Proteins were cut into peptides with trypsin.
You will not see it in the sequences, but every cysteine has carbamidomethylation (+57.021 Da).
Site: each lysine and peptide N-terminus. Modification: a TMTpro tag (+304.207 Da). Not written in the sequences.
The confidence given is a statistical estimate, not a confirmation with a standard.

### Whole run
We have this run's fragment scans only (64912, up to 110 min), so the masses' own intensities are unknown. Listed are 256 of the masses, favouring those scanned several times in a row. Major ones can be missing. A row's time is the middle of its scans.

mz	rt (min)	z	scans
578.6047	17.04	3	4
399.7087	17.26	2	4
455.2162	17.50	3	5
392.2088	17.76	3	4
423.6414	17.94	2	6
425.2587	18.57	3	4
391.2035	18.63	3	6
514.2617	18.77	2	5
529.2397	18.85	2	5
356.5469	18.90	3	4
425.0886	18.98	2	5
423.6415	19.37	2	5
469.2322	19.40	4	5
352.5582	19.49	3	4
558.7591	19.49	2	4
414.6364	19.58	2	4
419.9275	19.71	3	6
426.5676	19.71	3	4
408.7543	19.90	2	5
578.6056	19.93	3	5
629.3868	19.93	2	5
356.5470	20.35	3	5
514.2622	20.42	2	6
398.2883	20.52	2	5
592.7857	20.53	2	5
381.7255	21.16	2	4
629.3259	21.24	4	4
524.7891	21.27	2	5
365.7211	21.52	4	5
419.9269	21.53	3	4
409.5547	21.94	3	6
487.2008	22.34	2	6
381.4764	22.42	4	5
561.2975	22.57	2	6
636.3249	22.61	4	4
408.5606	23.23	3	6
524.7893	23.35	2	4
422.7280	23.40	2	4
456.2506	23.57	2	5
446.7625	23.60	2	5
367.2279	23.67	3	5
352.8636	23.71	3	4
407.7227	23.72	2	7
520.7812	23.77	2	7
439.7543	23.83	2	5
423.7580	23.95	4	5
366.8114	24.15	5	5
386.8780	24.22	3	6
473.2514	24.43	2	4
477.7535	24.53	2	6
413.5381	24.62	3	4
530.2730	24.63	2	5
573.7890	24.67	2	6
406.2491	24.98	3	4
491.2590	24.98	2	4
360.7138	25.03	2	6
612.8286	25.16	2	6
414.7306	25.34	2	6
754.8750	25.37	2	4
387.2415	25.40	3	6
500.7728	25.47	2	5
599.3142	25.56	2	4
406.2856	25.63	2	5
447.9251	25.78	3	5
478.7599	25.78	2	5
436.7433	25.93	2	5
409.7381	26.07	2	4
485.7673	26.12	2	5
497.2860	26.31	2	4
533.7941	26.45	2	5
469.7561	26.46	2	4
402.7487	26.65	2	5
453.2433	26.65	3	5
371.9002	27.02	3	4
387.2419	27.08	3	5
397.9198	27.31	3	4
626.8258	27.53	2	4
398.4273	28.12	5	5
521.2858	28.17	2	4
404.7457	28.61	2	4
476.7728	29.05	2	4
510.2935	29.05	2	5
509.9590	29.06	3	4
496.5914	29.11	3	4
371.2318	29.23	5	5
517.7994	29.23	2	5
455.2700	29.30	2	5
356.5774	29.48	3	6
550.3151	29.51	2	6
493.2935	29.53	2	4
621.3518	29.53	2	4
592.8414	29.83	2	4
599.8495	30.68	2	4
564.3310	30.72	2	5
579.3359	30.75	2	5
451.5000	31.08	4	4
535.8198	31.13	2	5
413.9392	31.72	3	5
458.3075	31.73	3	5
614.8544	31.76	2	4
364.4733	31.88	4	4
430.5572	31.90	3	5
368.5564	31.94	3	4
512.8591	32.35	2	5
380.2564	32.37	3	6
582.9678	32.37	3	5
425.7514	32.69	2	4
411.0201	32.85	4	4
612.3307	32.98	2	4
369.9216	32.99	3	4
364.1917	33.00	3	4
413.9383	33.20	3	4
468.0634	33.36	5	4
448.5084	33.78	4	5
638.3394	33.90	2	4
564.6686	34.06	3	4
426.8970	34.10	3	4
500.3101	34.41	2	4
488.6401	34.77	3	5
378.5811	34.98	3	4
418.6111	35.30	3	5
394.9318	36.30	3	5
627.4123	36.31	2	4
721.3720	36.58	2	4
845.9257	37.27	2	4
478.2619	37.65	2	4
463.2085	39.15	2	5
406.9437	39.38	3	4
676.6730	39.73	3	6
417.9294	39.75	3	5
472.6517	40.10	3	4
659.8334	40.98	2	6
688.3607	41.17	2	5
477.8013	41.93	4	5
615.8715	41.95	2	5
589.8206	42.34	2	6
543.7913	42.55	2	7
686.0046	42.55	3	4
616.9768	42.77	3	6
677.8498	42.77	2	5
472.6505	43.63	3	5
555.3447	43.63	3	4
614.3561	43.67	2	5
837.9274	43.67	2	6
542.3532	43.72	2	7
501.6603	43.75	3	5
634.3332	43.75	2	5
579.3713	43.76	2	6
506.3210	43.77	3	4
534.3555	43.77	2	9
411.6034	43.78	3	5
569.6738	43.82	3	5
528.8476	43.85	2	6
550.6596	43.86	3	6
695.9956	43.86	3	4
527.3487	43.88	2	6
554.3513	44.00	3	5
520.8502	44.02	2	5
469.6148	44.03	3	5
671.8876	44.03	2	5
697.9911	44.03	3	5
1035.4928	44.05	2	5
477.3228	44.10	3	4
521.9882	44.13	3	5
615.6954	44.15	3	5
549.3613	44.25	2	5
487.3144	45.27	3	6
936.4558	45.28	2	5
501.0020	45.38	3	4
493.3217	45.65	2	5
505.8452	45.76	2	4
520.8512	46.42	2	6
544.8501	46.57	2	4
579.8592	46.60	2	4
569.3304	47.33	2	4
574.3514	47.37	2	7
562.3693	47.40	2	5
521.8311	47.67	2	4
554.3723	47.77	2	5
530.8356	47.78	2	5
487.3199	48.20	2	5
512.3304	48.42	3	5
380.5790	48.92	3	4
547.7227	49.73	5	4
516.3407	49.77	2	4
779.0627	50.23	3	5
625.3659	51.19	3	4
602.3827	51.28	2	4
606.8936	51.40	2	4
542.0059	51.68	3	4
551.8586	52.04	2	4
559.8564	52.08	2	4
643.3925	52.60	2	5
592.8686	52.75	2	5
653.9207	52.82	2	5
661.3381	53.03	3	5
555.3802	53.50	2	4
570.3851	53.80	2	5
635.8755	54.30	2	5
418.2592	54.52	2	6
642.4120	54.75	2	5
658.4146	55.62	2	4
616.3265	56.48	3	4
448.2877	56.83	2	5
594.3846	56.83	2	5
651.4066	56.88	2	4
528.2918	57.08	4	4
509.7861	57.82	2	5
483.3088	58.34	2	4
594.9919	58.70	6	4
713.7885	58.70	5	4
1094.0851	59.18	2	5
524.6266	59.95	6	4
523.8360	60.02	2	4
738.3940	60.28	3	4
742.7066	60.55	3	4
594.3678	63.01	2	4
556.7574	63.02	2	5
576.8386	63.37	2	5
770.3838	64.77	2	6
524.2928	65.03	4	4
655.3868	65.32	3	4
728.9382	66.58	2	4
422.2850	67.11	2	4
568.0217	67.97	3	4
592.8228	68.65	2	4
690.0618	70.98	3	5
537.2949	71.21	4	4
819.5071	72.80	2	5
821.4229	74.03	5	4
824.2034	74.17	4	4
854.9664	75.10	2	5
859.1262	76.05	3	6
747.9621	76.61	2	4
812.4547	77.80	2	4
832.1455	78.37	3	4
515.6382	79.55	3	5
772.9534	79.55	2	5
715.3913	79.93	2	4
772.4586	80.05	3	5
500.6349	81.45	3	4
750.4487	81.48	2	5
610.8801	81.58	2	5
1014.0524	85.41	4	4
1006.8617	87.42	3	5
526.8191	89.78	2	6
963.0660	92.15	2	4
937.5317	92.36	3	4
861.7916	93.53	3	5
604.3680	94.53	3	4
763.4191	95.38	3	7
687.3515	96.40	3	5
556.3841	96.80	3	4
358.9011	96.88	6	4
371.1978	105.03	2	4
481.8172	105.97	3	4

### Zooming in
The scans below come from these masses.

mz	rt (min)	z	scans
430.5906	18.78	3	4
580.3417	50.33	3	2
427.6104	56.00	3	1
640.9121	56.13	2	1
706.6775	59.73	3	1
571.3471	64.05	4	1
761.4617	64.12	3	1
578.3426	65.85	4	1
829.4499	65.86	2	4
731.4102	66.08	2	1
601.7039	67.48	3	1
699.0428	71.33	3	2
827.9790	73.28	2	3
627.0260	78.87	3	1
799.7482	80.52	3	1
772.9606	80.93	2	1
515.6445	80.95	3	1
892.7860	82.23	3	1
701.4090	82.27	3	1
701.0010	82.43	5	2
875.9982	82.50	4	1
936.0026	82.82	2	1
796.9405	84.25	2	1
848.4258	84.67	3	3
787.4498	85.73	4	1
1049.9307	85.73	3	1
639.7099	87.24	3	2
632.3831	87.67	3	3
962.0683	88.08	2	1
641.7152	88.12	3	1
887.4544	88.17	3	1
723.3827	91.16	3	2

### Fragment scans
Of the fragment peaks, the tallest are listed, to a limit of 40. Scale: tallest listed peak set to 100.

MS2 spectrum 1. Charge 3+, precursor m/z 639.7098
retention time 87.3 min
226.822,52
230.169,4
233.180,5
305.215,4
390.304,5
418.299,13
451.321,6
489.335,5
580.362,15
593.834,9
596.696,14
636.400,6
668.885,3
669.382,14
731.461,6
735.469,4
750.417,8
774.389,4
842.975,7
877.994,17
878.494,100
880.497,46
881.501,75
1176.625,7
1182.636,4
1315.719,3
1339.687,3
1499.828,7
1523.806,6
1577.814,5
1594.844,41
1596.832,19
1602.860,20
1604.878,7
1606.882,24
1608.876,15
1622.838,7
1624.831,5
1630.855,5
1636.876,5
Top hit: IALESVLLGDKE plus a sodium ion in place of a proton (+21.982 Da), site not determined
Match probability: 40%
Fragment matches: 580.36 y2; 774.39 y4; 593.83 y8++; 1499.83 y11; 750.42 y11++; 418.30 b1; 489.34 b2; 731.46 b4; 390.30 a1; 305.22 intact tag

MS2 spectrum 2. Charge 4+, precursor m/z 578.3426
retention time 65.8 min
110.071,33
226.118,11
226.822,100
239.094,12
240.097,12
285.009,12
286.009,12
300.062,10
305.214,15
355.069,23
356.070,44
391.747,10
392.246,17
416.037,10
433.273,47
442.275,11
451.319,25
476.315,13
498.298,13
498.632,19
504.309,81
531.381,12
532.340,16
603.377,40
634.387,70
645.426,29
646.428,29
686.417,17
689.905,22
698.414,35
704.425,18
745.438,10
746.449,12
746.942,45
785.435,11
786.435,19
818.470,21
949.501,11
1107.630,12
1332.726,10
Top hit: QAVTNPQN(deam)TLFAIKR
Match probability: 85%
Fragment matches: 634.39 y8++; 698.41 y9++; 746.94 y10++; 498.30 y10+++; 433.27 b1; 504.31 b2; 603.38 b3; 704.43 b4; 818.47 b5; 689.91 y9-NH3++; 686.42 b4-H2O; 476.32 a2; 226.12 internal PQ; 305.21 intact tag; 498.63 y10+++ M+1

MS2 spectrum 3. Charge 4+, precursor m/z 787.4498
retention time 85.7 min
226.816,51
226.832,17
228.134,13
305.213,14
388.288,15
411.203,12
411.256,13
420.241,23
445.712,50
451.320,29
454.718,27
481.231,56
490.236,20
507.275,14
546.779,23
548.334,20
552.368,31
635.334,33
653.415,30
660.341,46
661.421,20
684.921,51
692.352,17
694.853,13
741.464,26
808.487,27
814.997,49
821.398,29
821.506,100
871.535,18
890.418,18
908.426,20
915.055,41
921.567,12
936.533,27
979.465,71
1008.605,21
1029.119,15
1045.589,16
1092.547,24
Top hit: NSQGESALNLSLFLKDPATTK
Match probability: 99%
Fragment matches: 451.32 y1; 552.37 y2; 653.42 y3; 821.51 y5; 411.26 y5++; 936.53 y6; 684.92 y7++; 741.46 y8++; 815.00 y9++; 871.54 y10++; 915.06 y11++; 890.42 b6-NH3; 661.42 internal LKD; 808.49 internal FLKD; 305.21 intact tag

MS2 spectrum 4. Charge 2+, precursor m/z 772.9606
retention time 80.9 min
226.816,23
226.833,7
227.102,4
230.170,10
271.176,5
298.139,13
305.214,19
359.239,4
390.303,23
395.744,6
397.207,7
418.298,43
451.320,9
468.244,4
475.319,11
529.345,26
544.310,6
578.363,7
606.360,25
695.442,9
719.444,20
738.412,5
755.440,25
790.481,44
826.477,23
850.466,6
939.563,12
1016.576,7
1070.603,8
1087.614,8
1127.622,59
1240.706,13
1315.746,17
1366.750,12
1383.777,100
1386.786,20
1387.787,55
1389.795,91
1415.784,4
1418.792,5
Top hit: IGMIAPEAVALR
Match probability: 99%
Fragment matches: 359.24 y3; 529.35 y5; 755.44 y7; 826.48 y8; 939.56 y9; 1070.60 y10; 1127.62 y11; 418.30 b1; 475.32 b2; 606.36 b3; 719.44 b4; 790.48 b5; 1016.58 b7; 1087.61 b8; 271.18 y2-NH3; 738.41 y7-NH3; 390.30 a1; 578.36 a3; 227.10 internal PE; 298.14 internal APE; 397.21 internal PEAV; 468.24 internal PEAVA; 305.21 intact tag

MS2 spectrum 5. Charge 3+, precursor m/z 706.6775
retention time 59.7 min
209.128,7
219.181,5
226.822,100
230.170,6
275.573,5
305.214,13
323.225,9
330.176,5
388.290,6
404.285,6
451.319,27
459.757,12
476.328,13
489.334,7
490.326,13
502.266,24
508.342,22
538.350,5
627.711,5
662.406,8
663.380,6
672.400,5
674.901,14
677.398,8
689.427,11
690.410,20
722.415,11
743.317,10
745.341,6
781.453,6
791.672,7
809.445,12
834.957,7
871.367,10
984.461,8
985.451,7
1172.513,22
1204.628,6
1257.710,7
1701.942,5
Top hit: VFGNSHGMLQGYCSTR
Match probability: 99%
Fragment matches: 743.32 y6; 871.37 y7; 984.46 y8; 1172.51 y10; 404.29 b1; 722.42 b4; 809.45 b5; 502.27 b7++; 781.45 a5; 305.21 intact tag

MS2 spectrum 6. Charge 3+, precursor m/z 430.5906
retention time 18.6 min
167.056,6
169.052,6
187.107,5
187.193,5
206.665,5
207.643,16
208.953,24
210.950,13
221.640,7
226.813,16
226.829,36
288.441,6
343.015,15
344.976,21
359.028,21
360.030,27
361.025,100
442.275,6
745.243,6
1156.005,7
Top hit: unidentified

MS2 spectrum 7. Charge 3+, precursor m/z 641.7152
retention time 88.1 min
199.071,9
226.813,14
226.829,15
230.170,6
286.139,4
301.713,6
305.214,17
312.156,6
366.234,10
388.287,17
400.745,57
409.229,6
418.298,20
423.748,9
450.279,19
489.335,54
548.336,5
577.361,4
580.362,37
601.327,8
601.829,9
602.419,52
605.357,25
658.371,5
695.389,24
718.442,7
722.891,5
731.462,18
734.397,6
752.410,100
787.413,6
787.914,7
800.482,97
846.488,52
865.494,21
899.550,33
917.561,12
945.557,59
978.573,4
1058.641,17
Top hit: IALES(fo)VLLGDKE
Match probability: 90%
Fragment matches: 580.36 y2; 695.39 y3; 752.41 y4; 865.49 y5; 978.57 y6; 418.30 b1; 489.34 b2; 602.42 b3; 731.46 b4; 846.49 b5; 945.56 b6; 1058.64 b7; 734.40 y4-H2O; 917.56 a6; 286.14 internal LGD; 548.34 internal DK; 605.36 internal GDK; 718.44 internal LGDK; 305.21 intact tag

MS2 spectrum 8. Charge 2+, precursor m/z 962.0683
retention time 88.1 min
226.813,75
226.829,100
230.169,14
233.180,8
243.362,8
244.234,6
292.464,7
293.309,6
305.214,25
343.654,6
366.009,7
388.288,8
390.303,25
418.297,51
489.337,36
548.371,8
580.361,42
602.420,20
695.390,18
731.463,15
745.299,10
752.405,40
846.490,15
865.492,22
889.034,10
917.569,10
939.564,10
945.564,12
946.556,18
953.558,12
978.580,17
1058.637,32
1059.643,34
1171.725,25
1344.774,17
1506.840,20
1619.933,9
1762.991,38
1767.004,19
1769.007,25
The same neutral mass as scan 7, in a different charge state and at about the same time. The peaks in common include that scan's b5, b6, b7, y2, y3, y4, y5 and y6.
Top hit: IALES(fo)VLLGDKE
Match probability: 90%
Fragment matches: 580.36 y2; 695.39 y3; 752.41 y4; 865.49 y5; 978.58 y6; 418.30 b1; 489.34 b2; 602.42 b3; 731.46 b4; 846.49 b5; 945.56 b6; 1058.64 b7; 1171.73 b8; 1059.64 y7-H2O; 390.30 a1; 917.57 a6; 953.56 precursor-NH3++; 305.21 intact tag

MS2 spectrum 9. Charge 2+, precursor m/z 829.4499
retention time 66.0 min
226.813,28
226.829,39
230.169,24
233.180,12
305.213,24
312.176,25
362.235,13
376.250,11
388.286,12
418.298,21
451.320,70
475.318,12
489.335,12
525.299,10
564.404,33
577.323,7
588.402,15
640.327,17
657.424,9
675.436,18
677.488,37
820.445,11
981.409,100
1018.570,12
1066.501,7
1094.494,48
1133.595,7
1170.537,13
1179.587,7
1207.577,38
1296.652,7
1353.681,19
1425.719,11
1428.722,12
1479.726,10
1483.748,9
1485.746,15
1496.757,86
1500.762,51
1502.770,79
Top hit: not identified

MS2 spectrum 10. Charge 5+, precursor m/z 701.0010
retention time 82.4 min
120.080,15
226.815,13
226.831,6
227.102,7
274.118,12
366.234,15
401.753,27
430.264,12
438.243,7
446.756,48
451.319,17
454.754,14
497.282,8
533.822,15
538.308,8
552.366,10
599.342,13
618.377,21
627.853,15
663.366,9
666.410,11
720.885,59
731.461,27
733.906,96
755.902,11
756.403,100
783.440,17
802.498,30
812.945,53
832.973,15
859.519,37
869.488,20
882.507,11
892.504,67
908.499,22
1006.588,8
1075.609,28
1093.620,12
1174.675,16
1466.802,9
Top hit: KAEEMGADAILVVVPYYNKPPQR
Match probability: 99%
Fragment matches: 497.28 y4; 1466.80 y9; 733.91 y9++; 783.44 y10++; 832.97 y11++; 882.51 y12++; 533.82 b4++; 599.34 b5++; 627.85 b6++; 663.37 b7++; 720.89 b8++; 756.40 b9++; 812.95 b10++; 869.49 b11++

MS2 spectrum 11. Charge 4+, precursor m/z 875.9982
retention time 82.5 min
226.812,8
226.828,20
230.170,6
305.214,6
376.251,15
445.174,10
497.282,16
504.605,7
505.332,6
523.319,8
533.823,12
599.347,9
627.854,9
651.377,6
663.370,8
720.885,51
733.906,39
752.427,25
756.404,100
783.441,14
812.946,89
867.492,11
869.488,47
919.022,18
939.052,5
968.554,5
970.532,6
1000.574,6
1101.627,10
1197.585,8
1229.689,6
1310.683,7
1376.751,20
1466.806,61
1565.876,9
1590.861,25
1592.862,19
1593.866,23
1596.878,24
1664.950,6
Same neutral mass as scan 10, in a different charge state and at about the same time. Shared peaks include scan 10's b8++, b9++, b10++, b11++, y4, y9, y9++ and y10++.
Top hit: KAEEMGADAILVVVPYYNKPPQR
Match probability: 99%
Fragment matches: 497.28 y4; 1466.81 y9; 733.91 y9++; 1565.88 y10; 783.44 y10++; 1664.95 y11; 939.05 y13++; 533.82 b4++; 599.35 b5++; 627.85 b6++; 663.37 b7++; 720.89 b8++; 756.40 b9++; 812.95 b10++; 869.49 b11++; 919.02 b12++; 968.55 b13++; 1229.69 b17++; 970.53 internal PYYNK; 305.21 intact tag

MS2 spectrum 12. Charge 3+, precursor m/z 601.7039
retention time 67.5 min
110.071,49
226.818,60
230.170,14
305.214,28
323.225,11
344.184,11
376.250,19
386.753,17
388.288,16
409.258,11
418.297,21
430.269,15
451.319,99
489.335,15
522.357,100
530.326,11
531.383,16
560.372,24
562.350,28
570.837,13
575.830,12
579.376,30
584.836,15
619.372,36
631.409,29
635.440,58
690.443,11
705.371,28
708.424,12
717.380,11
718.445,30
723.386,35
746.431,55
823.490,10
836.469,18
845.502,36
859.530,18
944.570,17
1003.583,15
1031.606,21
Top hit: ALAAN(deam)VVSHLAK
Match probability: 99%
Fragment matches: 451.32 y1; 522.36 y2; 635.44 y3; 386.75 y4++; 859.53 y5; 430.27 y5++; 376.25 b1; 489.34 b2; 560.37 b3; 631.41 b4; 746.43 b5; 845.50 b6; 944.57 b7; 1031.61 b8; 584.84 b9++; 575.83 b9-H2O++; 718.45 a5; 110.07 imm. H; 305.21 intact tag

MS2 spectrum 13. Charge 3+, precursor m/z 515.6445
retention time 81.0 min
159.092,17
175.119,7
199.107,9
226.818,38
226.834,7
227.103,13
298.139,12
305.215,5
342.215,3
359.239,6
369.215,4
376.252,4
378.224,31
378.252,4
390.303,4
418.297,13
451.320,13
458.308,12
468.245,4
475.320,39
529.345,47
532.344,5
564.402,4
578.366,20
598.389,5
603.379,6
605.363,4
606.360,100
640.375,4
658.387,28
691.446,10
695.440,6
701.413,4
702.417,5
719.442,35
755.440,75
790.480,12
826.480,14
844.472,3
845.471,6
The same neutral mass as scan 4, in a different charge state and at about the same time. Shared peaks include that scan's b2, b3, b4, b5, y3, y5, y7 and y8.
Top hit: IGMIAPEAVALR
Match probability: 99%
Fragment matches: 175.12 y1; 359.24 y3; 458.31 y4; 529.35 y5; 658.39 y6; 755.44 y7; 378.22 y7++; 826.48 y8; 418.30 b1; 475.32 b2; 606.36 b3; 719.44 b4; 790.48 b5; 342.22 y3-NH3; 640.38 y6-H2O; 369.22 y7-H2O++; 390.30 a1; 578.37 a3; 691.45 a4; 199.11 internal PE-CO; 227.10 internal PE; 298.14 internal APE; 468.25 internal PEAVA; 305.22 intact tag

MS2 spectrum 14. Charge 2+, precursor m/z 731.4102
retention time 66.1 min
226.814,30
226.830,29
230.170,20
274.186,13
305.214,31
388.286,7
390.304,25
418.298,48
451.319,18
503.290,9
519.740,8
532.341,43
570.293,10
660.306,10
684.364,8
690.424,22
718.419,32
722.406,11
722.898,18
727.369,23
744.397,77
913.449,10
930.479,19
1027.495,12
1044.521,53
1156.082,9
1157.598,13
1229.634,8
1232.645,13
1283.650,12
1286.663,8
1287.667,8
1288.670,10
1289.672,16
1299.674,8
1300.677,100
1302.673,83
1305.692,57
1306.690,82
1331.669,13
Top hit: INWPGSGSAIR
Match probability: 90%
Fragment matches: 503.29 y5; 744.40 y8; 930.48 y9; 1044.52 y10; 418.30 b1; 532.34 b2; 718.42 b3; 727.37 y8-NH3; 913.45 y9-NH3; 1027.50 y10-NH3; 1157.60 b9-NH3; 390.30 a1; 690.42 a3; 722.41 precursor-H2O++; 722.90 precursor-NH3++; 305.21 intact tag

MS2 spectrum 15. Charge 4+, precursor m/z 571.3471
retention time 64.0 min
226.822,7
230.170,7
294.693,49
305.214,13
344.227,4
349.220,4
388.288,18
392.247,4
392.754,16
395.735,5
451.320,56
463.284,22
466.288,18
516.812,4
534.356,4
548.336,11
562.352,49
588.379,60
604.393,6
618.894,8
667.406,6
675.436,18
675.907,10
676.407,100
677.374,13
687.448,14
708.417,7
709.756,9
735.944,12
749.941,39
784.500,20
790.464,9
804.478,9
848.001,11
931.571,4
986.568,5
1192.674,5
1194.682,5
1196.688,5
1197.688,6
Top hit: SAVLEKDFPVHK
Match probability: 99%
Fragment matches: 451.32 y1; 588.38 y2; 294.69 y2++; 687.45 y3; 344.23 y3++; 784.50 y4; 392.75 y4++; 931.57 y5; 466.29 y5++; 392.25 b1; 463.28 b2; 562.35 b3; 675.44 b4; 804.48 b5; 618.89 b6++; 676.41 b7++; 749.94 b8++; 848.00 b10++; 667.41 b7-H2O++; 534.36 a3; 548.34 internal KD; 790.46 internal LEKD; 305.21 intact tag

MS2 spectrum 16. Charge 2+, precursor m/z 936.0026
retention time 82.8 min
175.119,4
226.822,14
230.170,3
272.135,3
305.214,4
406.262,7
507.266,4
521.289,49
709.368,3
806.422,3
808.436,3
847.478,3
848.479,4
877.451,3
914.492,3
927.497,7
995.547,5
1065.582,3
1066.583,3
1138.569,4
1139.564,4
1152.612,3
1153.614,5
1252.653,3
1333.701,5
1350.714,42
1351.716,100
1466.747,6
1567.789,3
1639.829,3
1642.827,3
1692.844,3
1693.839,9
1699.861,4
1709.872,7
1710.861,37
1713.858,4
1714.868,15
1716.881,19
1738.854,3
Top hit: TDPTSAFGGIIAFNR
Match probability: 99%
Fragment matches: 175.12 y1; 507.27 y4; 847.48 y8; 1065.58 y10; 1152.61 y11; 1350.71 y13; 406.26 b1; 521.29 b2; 806.42 b5; 877.45 b6; 1138.57 b9; 272.14 y2-NH3; 1333.70 y13-NH3; 927.50 precursor-NH3++; 305.21 intact tag; 1066.58 y10 M+1; 1139.56 b9 M+1

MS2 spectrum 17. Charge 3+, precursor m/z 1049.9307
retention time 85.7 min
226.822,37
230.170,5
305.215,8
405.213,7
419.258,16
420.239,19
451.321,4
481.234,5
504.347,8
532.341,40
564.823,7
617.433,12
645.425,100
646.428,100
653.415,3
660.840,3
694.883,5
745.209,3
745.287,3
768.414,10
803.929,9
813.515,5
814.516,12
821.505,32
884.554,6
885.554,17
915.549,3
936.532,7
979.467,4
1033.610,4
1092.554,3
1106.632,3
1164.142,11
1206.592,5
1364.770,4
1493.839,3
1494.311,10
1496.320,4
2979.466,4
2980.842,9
Compared with scan 3, this peptide measures about 1.00 Da heavier. Shared peaks include scan 3's y1, y3, y5 and y6.
Top hit: N(deam)SQGESALNLSLFLKDPATTK
Match probability: 80%
Other candidates: NSQ(deam)GESALNLSLFLKDPATTK (5%)
Positional isomers that this scan does not fully resolve.
Fragment matches for the leading candidate: 451.32 y1; 653.42 y3; 821.51 y5; 936.53 y6; 1364.77 y20++; 420.24 b1; 979.47 b7; 1092.55 b8; 1206.59 b9; 1106.63 b15++; 1164.14 b16++; 305.22 intact tag

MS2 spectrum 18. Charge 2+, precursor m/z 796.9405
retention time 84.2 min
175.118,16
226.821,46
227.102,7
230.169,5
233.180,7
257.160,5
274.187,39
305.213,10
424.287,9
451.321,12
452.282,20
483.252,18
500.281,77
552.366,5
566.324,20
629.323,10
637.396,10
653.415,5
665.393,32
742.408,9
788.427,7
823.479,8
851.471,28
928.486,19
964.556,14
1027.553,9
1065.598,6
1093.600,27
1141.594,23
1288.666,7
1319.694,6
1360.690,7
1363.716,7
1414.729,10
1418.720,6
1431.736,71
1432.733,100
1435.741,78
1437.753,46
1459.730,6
Top hit: FNVWLEPEVR
Match probability: 99%
Fragment matches: 175.12 y1; 274.19 y2; 500.28 y4; 629.32 y5; 742.41 y6; 928.49 y7; 1027.55 y8; 1141.59 y9; 452.28 b1; 566.32 b2; 665.39 b3; 851.47 b4; 964.56 b5; 1093.60 b6; 1319.69 b8; 257.16 y2-NH3; 483.25 y4-NH3; 424.29 a1; 637.40 a3; 823.48 a4; 1065.60 a6; 788.43 precursor-NH3++; 227.10 internal EP; 305.21 intact tag

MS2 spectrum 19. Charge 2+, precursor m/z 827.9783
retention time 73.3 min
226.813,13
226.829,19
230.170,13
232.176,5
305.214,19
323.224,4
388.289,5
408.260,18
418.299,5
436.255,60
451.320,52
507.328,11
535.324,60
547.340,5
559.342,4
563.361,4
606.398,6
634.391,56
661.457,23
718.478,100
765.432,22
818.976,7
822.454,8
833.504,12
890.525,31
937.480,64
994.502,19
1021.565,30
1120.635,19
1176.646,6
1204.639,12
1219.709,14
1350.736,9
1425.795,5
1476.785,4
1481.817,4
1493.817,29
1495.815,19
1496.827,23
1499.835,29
Top hit: MVVMGN(deam)GPLK
Match probability: 99%
Fragment matches: 451.32 y1; 661.46 y3; 718.48 y4; 833.50 y5; 890.53 y6; 1021.57 y7; 1120.64 y8; 1219.71 y9; 436.26 b1; 535.32 b2; 634.39 b3; 765.43 b4; 822.45 b5; 937.48 b6; 994.50 b7; 1204.64 b9; 408.26 a1; 507.33 a2; 606.40 a3; 1176.65 a9; 818.98 precursor-H2O++; 305.21 intact tag

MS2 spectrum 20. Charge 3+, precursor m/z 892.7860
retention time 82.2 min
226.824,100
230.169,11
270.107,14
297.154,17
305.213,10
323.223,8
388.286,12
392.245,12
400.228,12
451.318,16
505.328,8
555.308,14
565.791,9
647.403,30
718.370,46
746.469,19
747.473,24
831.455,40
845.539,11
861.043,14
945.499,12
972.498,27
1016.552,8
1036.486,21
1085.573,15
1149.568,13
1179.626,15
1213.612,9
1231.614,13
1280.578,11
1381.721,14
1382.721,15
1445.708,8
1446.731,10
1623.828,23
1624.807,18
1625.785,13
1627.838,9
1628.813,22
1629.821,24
Top hit: SYYINQGTPAQLGGMLVDM(ox)AAR
Match probability: 50%
Other candidates: SYYINQGTPAQLGGM(ox)LVDMAAR (40%)
Positional isomers that this scan does not fully resolve.
Fragment matches for the leading candidate: 1036.49 y10; 1149.57 y11; 1445.71 y14; 392.25 b1; 555.31 b2; 718.37 b3; 831.46 b4; 945.50 b5; 1231.61 b8; 400.23 y4-CH4SO; 1085.57 y11-CH4SO; 1381.72 y14-CH4SO; 1213.61 b8-H2O; 1623.83 b12-NH3; 297.15 internal PAQ; 305.21 intact tag; 1382.72 y14-CH4SO M+1

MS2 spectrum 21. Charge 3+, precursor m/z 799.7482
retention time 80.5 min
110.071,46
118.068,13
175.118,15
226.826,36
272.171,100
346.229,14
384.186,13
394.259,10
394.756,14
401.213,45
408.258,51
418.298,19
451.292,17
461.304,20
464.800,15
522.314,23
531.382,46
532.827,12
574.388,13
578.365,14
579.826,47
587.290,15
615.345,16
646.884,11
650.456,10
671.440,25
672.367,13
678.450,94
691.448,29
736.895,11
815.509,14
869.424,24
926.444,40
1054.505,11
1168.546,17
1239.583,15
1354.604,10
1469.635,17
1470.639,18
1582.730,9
Top hit: LLFHLDDANQGPNAWPER
Match probability: 99%
Fragment matches: 175.12 y1; 401.21 y3; 587.29 y4; 869.42 y7; 926.44 y8; 1054.51 y9; 1168.55 y10; 1239.58 y11; 1354.60 y12; 1469.64 y13; 1582.73 y14; 418.30 b1; 531.38 b2; 678.45 b3; 815.51 b4; 408.26 b4++; 464.80 b5++; 522.31 b6++; 579.83 b7++; 615.35 b8++; 672.37 b9++; 384.19 y3-NH3; 650.46 a3; 110.07 imm. H; 1470.64 y13 M+1

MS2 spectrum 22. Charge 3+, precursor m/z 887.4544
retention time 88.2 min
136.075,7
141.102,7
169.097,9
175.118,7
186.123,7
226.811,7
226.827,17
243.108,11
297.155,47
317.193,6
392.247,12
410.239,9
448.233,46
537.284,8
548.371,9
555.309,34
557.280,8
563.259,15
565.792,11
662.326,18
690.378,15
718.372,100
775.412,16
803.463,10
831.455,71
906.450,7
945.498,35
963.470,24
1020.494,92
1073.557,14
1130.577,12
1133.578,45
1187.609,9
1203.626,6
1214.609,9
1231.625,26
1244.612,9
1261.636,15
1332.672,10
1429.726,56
Top hit: SYYINQGTPAQLGGMLVDMAAR
Match probability: 99%
Fragment matches: 175.12 y1; 317.19 y3; 448.23 y4; 563.26 y5; 662.33 y6; 775.41 y7; 906.45 y8; 963.47 y9; 1020.49 y10; 1133.58 y11; 1261.64 y12; 1332.67 y13; 1429.73 y14; 392.25 b1; 555.31 b2; 718.37 b3; 831.46 b4; 945.50 b5; 1073.56 b6; 1130.58 b7; 1231.63 b8; 1244.61 y12-NH3; 1214.61 b8-NH3; 690.38 a3; 803.46 a4; 1203.63 a8; 141.10 internal PA-CO; 169.10 internal PA; 243.11 internal NQ; 297.16 internal PAQ; 410.24 internal PAQL; 136.08 imm. Y

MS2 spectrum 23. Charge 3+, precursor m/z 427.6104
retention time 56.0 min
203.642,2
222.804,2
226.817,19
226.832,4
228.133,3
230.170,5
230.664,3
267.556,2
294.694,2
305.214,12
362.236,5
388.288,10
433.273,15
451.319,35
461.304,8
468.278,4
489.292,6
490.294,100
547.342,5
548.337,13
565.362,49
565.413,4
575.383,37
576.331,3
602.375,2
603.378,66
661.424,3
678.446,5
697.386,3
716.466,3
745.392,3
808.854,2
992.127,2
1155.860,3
Top hit: GAGILNK
Match probability: 99%
Fragment matches: 451.32 y1; 565.36 y2; 678.45 y3; 362.24 b1; 433.27 b2; 490.29 b3; 603.38 b4; 716.47 b5; 548.34 y2-NH3; 661.42 y3-NH3; 575.38 a4; 228.13 internal LN; 305.21 intact tag

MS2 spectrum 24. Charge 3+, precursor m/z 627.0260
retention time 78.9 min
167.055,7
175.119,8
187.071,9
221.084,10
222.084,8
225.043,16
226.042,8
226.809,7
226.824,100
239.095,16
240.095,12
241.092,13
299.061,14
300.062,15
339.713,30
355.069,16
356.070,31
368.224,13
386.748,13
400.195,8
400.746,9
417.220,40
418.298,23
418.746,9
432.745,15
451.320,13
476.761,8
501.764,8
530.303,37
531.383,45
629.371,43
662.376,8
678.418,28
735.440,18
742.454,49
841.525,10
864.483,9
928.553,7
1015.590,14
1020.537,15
Top hit: LLM(ox)GESSVLVLGGQR
Match probability: 99%
Fragment matches: 175.12 y1; 417.22 y4; 530.30 y5; 629.37 y6; 742.45 y7; 841.53 y8; 928.55 y9; 1015.59 y10; 418.30 b1; 531.38 b2; 678.42 b3; 735.44 b4; 864.48 b5; 400.20 y4-NH3; 1020.54 b7-H2O; 187.07 internal GE

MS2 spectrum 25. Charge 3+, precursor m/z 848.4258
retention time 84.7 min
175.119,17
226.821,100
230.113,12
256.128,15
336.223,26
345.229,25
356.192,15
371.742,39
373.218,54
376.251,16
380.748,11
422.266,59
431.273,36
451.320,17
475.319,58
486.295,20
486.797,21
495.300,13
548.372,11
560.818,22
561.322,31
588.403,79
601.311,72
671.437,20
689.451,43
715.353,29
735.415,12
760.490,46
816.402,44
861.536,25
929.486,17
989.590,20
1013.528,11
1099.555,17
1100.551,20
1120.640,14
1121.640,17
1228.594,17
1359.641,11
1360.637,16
Top hit: AVITATQMM(ox)ESMITNPMPTR
Match probability: 50%
Other candidates: AVITATQMMESM(ox)ITNPMPTR (50%)
Positional isomers that this scan does not fully resolve.
Fragment matches for the leading candidate: 175.12 y1; 373.22 y3; 601.31 y5; 715.35 y6; 816.40 y7; 929.49 y8; 376.25 b1; 475.32 b2; 588.40 b3; 689.45 b4; 760.49 b5; 861.54 b6; 989.59 b7; 1120.64 b8; 356.19 y3-NH3; 1359.64 y12-CH4SO; 671.44 b4-H2O; 230.11 internal TQ; 1121.64 b8 M+1; 1360.64 y12-CH4SO M+1

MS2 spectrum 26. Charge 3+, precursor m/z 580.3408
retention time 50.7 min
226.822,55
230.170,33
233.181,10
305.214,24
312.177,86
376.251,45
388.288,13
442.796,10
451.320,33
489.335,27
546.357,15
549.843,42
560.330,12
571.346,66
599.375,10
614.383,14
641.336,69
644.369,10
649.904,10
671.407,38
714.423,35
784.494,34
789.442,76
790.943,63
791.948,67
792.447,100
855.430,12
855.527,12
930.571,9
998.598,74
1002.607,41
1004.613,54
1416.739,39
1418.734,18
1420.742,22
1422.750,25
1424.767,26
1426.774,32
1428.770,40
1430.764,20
Top hit: FKVDVTEHR
Match probability: 99%
Fragment matches: 312.18 y2; 641.34 y5; 855.43 y7; 644.37 y8++; 442.80 b2++; 549.84 b4++; 599.38 b5++; 649.90 b6++; 714.42 b7++; 305.21 intact tag

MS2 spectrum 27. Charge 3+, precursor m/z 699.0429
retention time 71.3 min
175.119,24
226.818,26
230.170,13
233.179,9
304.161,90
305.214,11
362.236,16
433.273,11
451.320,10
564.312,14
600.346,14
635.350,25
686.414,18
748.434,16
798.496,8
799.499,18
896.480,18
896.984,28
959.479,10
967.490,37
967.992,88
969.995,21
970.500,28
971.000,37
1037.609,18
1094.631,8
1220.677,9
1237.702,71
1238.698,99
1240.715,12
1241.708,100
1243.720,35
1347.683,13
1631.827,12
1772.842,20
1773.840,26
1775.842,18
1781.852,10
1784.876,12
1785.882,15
Top hit: GAMALFGEKYDER
Match probability: 99%
Fragment matches: 175.12 y1; 304.16 y2; 1347.68 y8; 362.24 b1; 433.27 b2; 564.31 b3; 635.35 b4; 748.43 b5; 896.48 b11++; 305.21 intact tag; 896.98 b11++ M+1
Likely also present: GPLNLPNLTR (2+, m/z 699.92): 600.35 y5; 686.41 b4; 799.50 b5; 1037.61 y9

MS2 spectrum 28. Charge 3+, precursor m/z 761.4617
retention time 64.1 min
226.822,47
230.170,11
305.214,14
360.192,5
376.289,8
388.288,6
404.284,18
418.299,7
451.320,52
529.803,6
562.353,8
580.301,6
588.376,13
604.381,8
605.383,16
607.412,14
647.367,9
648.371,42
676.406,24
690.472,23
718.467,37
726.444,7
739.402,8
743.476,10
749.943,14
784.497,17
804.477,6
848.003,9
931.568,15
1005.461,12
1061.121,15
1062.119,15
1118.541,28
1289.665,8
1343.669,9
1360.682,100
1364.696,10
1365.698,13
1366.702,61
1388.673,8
Same neutral mass as scan 15, in a different charge state and at about the same time. Shared peaks include scan 15's b5, b7++, b8++, b10++, y1, y2, y4 and y5.
Top hit: SAVLEKDFPVHK
Match probability: 99%
Fragment matches: 451.32 y1; 588.38 y2; 784.50 y4; 931.57 y5; 562.35 b3; 804.48 b5; 676.41 b7++; 749.94 b8++; 848.00 b10++; 305.21 intact tag

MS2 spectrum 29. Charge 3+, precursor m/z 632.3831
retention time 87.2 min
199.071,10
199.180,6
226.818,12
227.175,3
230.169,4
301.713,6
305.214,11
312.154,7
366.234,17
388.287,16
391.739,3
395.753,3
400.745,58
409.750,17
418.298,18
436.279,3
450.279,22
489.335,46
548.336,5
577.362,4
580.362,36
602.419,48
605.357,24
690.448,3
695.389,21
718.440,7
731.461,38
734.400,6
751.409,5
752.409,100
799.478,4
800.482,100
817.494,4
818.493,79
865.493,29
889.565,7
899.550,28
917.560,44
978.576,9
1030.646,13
Against scan 8, the neutral mass is about 27.99 Da lighter. Shared peaks include scan 8's b2, b3, b4, y2, y3, y4, y5 and y6. Shifted by that mass: that scan's b5 to 818.49, b6 to 917.56, b7 to 1030.65.
Top hit: IALESVLLGDKE
Match probability: 99%
Fragment matches: 580.36 y2; 695.39 y3; 752.41 y4; 865.49 y5; 978.58 y6; 418.30 b1; 489.34 b2; 602.42 b3; 731.46 b4; 818.49 b5; 917.56 b6; 1030.65 b7; 734.40 y4-H2O; 800.48 b5-H2O; 899.55 b6-H2O; 889.57 a6; 199.18 internal LL-CO; 227.18 internal LL; 548.34 internal DK; 605.36 internal GDK; 718.44 internal LGDK; 305.21 intact tag

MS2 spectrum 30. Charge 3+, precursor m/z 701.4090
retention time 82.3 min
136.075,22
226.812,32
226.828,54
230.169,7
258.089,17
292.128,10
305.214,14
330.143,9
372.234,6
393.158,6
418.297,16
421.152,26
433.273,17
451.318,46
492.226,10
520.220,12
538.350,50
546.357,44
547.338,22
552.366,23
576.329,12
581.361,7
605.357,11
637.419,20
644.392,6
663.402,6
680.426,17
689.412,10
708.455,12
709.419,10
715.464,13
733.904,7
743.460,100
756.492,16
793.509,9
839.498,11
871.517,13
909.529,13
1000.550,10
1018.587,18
Top hit: QLPLN(deam)FYQIQTK
Match probability: 98%
Fragment matches: 451.32 y1; 552.37 y2; 680.43 y3; 793.51 y4; 433.27 b1; 546.36 b2; 756.49 b4; 871.52 b5; 1018.59 b6; 663.40 y3-NH3; 136.08 imm. Y; 305.21 intact tag

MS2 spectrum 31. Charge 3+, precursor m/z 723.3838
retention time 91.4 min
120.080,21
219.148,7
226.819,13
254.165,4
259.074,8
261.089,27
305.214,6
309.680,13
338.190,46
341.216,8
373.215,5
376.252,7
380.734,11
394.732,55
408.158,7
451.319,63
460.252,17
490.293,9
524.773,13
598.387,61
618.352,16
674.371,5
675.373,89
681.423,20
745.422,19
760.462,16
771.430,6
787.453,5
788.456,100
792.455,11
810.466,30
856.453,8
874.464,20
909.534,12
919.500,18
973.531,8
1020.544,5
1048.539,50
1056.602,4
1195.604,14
Top hit: ANQGIMEFVEM(ox)FK
Match probability: 99%
Fragment matches: 451.32 y1; 598.39 y2; 745.42 y3; 373.22 y3++; 874.46 y4; 973.53 y5; 376.25 b1; 490.29 b2; 618.35 b3; 675.37 b4; 788.46 b5; 919.50 b6; 1048.54 b7; 1195.60 b8; 681.42 y3-CH4SO; 341.22 y3-CH4SO++; 810.47 y4-CH4SO; 856.45 y4-H2O; 909.53 y5-CH4SO; 1056.60 y6-CH4SO; 771.43 b5-NH3; 760.46 a5; 1020.54 a7; 261.09 internal ME; 408.16 internal MEF; 120.08 imm. F; 305.21 intact tag

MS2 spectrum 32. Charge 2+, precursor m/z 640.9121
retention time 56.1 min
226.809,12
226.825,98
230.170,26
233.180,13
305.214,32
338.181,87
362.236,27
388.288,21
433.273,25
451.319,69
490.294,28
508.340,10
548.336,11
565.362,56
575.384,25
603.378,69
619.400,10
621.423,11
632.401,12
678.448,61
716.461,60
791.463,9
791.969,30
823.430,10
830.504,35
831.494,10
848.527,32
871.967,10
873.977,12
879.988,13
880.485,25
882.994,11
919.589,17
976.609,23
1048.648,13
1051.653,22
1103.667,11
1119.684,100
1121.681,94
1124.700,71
Same neutral mass as scan 23, at another charge and at about the same time. The peaks in common include that scan's b1, b2, b3, b4, b5, y1, y2 and y3.
Top hit: GAGILNK
Match probability: 99%
Fragment matches: 451.32 y1; 565.36 y2; 678.45 y3; 919.59 y6; 362.24 b1; 433.27 b2; 490.29 b3; 603.38 b4; 716.46 b5; 830.50 b6; 548.34 y2-NH3; 575.38 a4; 632.40 precursor-NH3++; 305.21 intact tag

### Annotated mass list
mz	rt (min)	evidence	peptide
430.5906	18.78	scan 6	unknown
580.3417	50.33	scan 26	FKVDVTEHR
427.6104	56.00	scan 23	GAGILNK
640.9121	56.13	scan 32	GAGILNK
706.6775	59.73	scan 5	VFGNSHGMLQGYCSTR
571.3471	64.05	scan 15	SAVLEKDFPVHK
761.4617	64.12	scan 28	SAVLEKDFPVHK
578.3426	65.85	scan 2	QAVTNPQN(deam)TLFAIKR
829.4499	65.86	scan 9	unknown
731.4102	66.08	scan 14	INWPGSGSAIR
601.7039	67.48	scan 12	ALAAN(deam)VVSHLAK
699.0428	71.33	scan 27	GAMALFGEKYDER
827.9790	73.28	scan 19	MVVMGN(deam)GPLK
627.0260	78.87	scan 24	LLM(ox)GESSVLVLGGQR
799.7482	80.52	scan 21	LLFHLDDANQGPNAWPER
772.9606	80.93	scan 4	IGMIAPEAVALR
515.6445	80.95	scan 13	IGMIAPEAVALR
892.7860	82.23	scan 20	SYYINQGTPAQLGGMLVDM(ox)AAR (site uncertain)
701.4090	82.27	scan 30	QLPLN(deam)FYQIQTK
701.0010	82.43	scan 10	KAEEMGADAILVVVPYYNKPPQR
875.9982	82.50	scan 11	KAEEMGADAILVVVPYYNKPPQR
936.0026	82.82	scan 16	TDPTSAFGGIIAFNR
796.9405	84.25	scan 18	FNVWLEPEVR
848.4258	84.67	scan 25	AVITATQMM(ox)ESMITNPMPTR (site uncertain)
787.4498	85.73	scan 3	NSQGESALNLSLFLKDPATTK
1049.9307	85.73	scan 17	N(deam)SQGESALNLSLFLKDPATTK (site uncertain)
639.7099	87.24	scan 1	IALESVLLGDKE plus a sodium ion in place of a proton (+21.982 Da), site not determined (only a guess)
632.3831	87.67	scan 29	IALESVLLGDKE
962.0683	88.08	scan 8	IALES(fo)VLLGDKE
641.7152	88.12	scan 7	IALES(fo)VLLGDKE
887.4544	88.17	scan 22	SYYINQGTPAQLGGMLVDMAAR
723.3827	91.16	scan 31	ANQGIMEFVEM(ox)FK